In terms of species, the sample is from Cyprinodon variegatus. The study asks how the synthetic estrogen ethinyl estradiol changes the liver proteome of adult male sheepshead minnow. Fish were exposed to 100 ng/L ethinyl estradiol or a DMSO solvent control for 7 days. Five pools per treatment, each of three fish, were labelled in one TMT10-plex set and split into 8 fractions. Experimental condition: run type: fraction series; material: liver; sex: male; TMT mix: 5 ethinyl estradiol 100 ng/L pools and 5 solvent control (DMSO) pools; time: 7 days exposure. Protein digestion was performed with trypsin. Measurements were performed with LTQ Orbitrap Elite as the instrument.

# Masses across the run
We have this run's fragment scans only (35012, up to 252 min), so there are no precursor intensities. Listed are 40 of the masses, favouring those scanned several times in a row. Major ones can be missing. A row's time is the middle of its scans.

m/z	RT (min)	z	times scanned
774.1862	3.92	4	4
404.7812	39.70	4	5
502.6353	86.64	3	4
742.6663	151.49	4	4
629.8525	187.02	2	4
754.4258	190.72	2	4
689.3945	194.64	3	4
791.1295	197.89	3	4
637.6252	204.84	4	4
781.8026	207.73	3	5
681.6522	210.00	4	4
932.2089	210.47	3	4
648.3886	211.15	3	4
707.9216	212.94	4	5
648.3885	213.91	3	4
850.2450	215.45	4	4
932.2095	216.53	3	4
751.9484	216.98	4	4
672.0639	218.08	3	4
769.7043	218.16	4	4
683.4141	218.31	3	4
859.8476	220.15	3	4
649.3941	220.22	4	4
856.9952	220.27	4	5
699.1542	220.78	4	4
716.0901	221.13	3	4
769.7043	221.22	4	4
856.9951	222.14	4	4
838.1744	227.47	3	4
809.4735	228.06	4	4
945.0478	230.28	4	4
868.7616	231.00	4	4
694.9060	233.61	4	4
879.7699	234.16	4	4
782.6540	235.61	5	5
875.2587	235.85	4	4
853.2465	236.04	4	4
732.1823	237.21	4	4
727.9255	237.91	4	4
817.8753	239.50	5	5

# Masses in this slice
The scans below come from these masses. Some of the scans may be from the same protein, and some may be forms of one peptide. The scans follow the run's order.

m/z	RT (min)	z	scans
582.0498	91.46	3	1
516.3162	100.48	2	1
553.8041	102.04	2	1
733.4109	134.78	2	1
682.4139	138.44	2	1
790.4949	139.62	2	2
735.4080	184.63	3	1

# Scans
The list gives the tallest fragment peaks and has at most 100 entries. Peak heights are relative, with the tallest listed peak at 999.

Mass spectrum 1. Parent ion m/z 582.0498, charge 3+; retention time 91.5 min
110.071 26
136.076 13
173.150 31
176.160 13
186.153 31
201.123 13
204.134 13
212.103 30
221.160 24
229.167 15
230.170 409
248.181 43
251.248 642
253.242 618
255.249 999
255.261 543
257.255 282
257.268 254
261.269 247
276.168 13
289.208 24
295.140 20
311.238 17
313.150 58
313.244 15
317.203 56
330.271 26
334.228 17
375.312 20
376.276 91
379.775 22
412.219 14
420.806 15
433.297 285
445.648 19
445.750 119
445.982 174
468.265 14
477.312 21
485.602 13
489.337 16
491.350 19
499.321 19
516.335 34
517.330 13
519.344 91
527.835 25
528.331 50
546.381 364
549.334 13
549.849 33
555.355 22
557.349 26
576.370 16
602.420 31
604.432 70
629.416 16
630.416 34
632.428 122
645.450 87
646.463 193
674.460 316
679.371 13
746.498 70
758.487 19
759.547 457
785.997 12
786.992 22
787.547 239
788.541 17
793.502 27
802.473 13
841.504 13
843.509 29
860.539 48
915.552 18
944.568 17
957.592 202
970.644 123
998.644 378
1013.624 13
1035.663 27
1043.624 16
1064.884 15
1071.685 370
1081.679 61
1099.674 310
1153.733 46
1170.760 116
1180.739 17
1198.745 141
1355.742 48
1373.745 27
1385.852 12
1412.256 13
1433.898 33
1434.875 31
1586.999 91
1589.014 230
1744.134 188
Annotation: y1 +K(+229.16) (376.276); y2 +G (433.297); y3 +L (546.381); y4 +V (645.450); y5 +T (746.498); y6 +N (860.539); y7 +P (957.592); b1 +(+229.16)-S (317.203); b2 +K(+229.16) (674.460); b3 +L (787.547); b5 +PN (998.644); b7 +TV (1198.745); y6-NH3 (843.509); b6-H2O (1081.679); b7-H2O (1180.739); a1 (289.208); a2 (646.463); a3 (759.547); a5 (970.644); a7 (1170.760); p-NH3 3+ (576.370); p (1744.134); int(PNT-H2O) (295.140); int(PNT) (313.150); int(PNTV) (412.219); intact tag (230.170)
Best candidate: (+229.16)-SK(+229.16)LPNTVLGK(+229.16) (0.99)
Source protein: EH-domain containing 3 (A0A3Q2FYR2)

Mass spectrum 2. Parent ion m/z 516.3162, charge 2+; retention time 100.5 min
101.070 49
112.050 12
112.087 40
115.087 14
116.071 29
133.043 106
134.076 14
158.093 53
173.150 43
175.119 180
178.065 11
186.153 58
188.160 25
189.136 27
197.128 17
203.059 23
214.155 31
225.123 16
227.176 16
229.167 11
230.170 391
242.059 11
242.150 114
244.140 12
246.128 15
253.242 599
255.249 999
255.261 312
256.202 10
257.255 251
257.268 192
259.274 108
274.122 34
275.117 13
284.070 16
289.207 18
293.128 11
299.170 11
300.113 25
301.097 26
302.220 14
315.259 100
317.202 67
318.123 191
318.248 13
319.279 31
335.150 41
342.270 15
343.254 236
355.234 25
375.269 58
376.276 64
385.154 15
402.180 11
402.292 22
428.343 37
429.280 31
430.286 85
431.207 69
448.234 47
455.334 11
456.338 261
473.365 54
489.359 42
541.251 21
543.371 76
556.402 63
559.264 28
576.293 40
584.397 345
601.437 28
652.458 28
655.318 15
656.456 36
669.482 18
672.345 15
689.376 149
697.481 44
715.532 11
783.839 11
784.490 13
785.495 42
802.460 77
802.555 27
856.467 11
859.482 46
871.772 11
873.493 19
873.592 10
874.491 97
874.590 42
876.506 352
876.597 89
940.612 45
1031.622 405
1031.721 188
Annotation: y1 +R (175.119); y2 +C(+57.02) (335.150); y3 +L (448.234); y5 +GA (576.293); y6 +L (689.376); b1 +(+229.16)-L (343.254); b2 +L (456.338); b4 +GA (584.397); b5 +L (697.481); y1-NH3 (158.093); y2-NH3 (318.123); y3-NH3 (431.207); y5-NH3 (559.264); y6-NH3 (672.345); a1 (315.259); a2 (428.343); a4 (556.402); a5 (669.482); p (1031.622); int(LGA) (242.150); int(LGAL) (355.234); int(GALC(+57.02)) (402.180); imm(R-NH3) (112.087); imm(C(cam)) (133.043); intact tag (230.170)
Best candidate: (+229.16)-LLGALC(+57.02)R (0.55); another sequence or form (0.45)
Source protein: BTAF1 RNA polymerase II, B-TFIID transcription factor-associated (A0A3Q2CHX5), if the peptide is right

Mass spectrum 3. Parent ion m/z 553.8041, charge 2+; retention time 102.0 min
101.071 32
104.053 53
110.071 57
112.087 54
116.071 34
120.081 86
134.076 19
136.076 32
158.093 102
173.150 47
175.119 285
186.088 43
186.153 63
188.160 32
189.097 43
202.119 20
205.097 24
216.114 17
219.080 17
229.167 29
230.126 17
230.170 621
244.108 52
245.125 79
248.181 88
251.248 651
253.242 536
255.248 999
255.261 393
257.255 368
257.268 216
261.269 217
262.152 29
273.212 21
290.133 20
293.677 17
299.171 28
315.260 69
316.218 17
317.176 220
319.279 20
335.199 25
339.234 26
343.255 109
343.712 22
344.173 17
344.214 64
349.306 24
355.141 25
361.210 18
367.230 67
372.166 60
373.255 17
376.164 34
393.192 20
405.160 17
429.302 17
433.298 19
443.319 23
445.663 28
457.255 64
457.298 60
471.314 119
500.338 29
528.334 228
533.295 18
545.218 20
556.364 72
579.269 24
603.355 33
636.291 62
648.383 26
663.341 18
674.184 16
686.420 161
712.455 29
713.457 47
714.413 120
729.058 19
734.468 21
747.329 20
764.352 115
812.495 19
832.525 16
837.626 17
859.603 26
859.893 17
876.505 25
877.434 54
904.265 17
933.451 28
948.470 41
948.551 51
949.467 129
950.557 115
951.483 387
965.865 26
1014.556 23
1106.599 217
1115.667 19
Annotation: y1 +R (175.119); y2 +S (262.152); y3 +M (393.192); y4 +W (579.269); y5 +G (636.291); y6 +Q (764.352); b1 +(+229.16)-L (343.255); b2 +Q (471.314); b3 +G (528.334); b4 +W (714.413); y1-NH3 (158.093); y2-NH3 (245.125); y3-NH3 (376.164); y6-NH3 (747.329); a1 (315.260); a2 (443.319); a3 (500.338); a4 (686.420); p (1106.599); imm(Q) (101.071); imm(M) (104.053); imm(R-NH3) (112.087); intact tag (230.170)
Best candidate: (+229.16)-LQGWMSR (0.99)
Source protein: Sorting nexin 9b (A0A3Q2EK36)

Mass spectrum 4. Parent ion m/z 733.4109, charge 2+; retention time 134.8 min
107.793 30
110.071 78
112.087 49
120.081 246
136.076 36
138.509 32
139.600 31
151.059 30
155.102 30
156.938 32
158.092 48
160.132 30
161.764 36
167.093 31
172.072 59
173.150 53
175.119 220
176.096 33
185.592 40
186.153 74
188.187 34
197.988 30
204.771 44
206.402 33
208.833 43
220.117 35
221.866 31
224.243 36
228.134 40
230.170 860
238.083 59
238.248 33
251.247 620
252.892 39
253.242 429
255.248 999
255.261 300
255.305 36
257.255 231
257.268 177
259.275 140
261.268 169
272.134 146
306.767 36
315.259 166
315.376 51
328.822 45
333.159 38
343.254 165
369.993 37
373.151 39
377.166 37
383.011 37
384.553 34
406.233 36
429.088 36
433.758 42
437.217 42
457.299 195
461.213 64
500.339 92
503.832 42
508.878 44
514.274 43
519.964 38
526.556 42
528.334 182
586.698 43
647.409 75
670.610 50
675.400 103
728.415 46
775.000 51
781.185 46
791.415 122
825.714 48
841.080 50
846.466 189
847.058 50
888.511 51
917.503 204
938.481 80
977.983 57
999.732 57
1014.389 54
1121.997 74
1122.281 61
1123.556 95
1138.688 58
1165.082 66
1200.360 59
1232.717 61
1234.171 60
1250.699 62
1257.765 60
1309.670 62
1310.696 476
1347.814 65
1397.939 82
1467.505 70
Annotation: y1 +R (175.119); y7 (791.415); y8 +F (938.481); y10 +NA (1123.556); b1 +(+229.16)-L (343.254); b2 +N (457.299); b3 +A (528.334); b4 +F (675.400); b6 +GN (846.466); b7 +A (917.503); y1-NH3 (158.092); y2-NH3 (272.134); a1 (315.259); a3 (500.339); a4 (647.409); imm(R-NH3) (112.087); imm(F) (120.081); intact tag (230.170)
Best candidate: (+229.16)-LNAFGNAFLNR (0.99)
Source protein: EH-domain containing 3 (A0A3Q2FYR2)

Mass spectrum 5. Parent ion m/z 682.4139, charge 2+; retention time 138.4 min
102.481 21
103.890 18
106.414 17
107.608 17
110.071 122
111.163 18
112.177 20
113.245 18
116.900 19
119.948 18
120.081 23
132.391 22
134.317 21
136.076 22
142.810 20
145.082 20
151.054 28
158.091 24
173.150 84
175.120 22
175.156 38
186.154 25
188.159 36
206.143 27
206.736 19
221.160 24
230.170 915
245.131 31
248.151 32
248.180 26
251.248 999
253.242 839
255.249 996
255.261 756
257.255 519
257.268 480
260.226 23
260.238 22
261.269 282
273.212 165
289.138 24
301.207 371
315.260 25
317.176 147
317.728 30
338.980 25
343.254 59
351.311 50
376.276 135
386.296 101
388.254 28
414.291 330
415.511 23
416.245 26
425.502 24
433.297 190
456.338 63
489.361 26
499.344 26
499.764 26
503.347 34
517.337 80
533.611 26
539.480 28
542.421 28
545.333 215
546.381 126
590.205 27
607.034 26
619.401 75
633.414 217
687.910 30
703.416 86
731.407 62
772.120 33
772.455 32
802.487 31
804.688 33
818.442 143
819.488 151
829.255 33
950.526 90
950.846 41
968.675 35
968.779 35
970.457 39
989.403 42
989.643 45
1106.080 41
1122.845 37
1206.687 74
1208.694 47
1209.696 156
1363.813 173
Annotation: y1 +K(+229.16) (376.276); y2 +G (433.297); y3 +L (546.381); y4 +S (633.414); y5 +W (819.488); y6 +M (950.526); b1 +(+229.16)-A (301.207); b2 +L (414.291); b3 +M (545.333); b4 +W (731.407); b5 +S (818.442); a1 (273.212); a2 (386.296); a3 (517.337); a4 (703.416); p (1363.813); intact tag (230.170)
Best candidate: (+229.16)-ALMWSLGK(+229.16) (0.99)
Source protein: EH-domain containing 3 (A0A3Q2FYR2)

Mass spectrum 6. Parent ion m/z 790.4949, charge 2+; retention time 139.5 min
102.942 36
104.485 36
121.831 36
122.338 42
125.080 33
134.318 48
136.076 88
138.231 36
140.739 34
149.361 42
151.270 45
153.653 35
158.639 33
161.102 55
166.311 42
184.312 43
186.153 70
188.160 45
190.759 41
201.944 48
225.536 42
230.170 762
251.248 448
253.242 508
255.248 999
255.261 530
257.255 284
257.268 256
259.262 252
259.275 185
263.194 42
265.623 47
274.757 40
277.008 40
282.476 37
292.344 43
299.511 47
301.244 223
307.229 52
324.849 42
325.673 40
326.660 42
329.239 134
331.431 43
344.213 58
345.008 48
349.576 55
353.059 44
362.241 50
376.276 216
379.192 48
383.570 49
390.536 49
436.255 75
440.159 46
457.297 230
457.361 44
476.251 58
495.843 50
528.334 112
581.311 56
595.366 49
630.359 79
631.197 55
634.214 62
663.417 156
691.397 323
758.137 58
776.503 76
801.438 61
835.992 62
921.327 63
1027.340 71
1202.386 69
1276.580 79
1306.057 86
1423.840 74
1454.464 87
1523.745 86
Annotation: y1 +K(+229.16) (376.276); y4 +SSL (663.417); y5 +I (776.503); b1 +(+229.16)-V (329.239); b2 +Q (457.297); b3 +A (528.334); b4 +Y (691.397); a1 (301.244); imm(Y) (136.076); intact tag (230.170)
Best candidate: (+229.16)-VQAYIISSLK(+229.16) (0.99)
Source protein: a variant or close relative of EH-domain containing 3 (A0A3Q2FYR2)

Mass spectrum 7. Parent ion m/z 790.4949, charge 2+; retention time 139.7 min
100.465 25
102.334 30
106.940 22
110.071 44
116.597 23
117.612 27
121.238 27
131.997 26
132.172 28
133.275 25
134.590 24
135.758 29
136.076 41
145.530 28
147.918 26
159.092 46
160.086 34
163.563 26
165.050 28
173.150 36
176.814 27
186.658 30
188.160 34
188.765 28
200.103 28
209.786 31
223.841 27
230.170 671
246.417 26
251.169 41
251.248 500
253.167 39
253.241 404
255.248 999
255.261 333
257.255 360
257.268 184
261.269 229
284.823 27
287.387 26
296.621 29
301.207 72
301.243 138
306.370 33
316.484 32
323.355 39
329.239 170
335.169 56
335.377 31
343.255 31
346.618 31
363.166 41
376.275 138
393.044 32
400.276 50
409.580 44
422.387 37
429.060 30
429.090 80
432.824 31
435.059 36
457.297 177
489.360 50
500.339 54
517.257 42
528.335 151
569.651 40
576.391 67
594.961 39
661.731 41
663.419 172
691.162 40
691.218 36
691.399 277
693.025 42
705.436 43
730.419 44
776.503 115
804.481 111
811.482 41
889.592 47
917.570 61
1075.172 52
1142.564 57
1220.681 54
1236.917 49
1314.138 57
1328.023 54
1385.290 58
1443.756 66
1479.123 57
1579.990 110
Same precursor as scan 6 and at about the same time. The peaks in common include that scan's b1, b2, b3, b4, y1, y4 and y5.
Annotation: y1 +K(+229.16) (376.275); y2 +L (489.360); y3 +S (576.391); y4 +S (663.419); y5 +I (776.503); y6 +I (889.592); b1 +(+229.16)-V (329.239); b2 +Q (457.297); b3 +A (528.335); b4 +Y (691.399); b5 +I (804.481); b6 +I (917.570); a1 (301.243); a3 (500.339); p (1579.990); int(QAY) (363.166); imm(Y) (136.076); intact tag (230.170)
Best candidate: (+229.16)-VQAYIISSLK(+229.16) (0.99)
Source protein: a variant or close relative of EH-domain containing 3 (A0A3Q2FYR2)

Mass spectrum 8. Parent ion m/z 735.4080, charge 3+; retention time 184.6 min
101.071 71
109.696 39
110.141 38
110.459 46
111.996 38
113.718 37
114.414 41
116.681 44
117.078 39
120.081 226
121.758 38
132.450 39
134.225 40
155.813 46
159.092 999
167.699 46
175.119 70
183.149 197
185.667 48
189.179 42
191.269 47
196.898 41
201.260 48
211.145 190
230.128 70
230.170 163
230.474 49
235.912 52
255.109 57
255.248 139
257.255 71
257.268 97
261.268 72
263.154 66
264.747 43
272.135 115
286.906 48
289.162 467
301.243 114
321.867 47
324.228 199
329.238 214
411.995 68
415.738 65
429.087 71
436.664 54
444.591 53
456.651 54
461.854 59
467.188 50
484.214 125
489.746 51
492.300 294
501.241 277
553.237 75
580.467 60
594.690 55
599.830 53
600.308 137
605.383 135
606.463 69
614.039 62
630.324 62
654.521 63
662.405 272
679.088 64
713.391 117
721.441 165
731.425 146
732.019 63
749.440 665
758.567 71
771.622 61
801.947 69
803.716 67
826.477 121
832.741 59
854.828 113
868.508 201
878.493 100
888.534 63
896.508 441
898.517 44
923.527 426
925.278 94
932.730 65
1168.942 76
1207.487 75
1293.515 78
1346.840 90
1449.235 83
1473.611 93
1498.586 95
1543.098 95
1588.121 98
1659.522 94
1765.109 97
Annotation: y1 +R (175.119); y2 +N (289.162); y4 +PD (501.241); y5 +V (600.308); y6 +L (713.391); y7 +L (826.477); y8 +P (923.527); b1 +(+229.16)-V (329.238); b2 +Y (492.300); b3 +I (605.383); b4 +G (662.405); b5 +S (749.440); b6 +F (896.508); y2-NH3 (272.135); y4-NH3 (484.214); b5-H2O (731.425); b6-H2O (878.493); a1 (301.243); a5 (721.441); a6 (868.508); int(PL-CO) (183.149); int(PL) (211.145); int(PLL) (324.228); imm(Q) (101.071); imm(F) (120.081); imm(W) (159.092); intact tag (230.170)
Best candidate: (+229.16)-VYIGSFWAQPLLVPDNR (0.99)
Source protein: a variant or close relative of EH-domain containing 3 (A0A3Q2FYR2)

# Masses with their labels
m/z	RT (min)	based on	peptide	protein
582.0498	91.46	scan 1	(+229.16)-SK(+229.16)LPNTVLGK(+229.16)	EH-domain containing 3 (A0A3Q2FYR2)
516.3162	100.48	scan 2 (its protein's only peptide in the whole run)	(+229.16)-LLGALC(+57.02)R (uncertain)	BTAF1 RNA polymerase II, B-TFIID transcription factor-associated (A0A3Q2CHX5), if the peptide is right (rests on one peptide)
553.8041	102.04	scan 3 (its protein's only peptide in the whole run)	(+229.16)-LQGWMSR	Sorting nexin 9b (A0A3Q2EK36) (rests on one peptide)
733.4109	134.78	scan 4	(+229.16)-LNAFGNAFLNR	EH-domain containing 3 (A0A3Q2FYR2)
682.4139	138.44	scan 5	(+229.16)-ALMWSLGK(+229.16)	EH-domain containing 3 (A0A3Q2FYR2)
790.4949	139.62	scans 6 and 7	(+229.16)-VQAYIISSLK(+229.16)	a variant or close relative of EH-domain containing 3 (A0A3Q2FYR2)
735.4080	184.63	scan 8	(+229.16)-VYIGSFWAQPLLVPDNR	a variant or close relative of EH-domain containing 3 (A0A3Q2FYR2)

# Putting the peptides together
- Scans 1, 4, 5, 6, 7 and 8: 5 peptides of EH-domain containing 3 (A0A3Q2FYR2) or of its close relatives.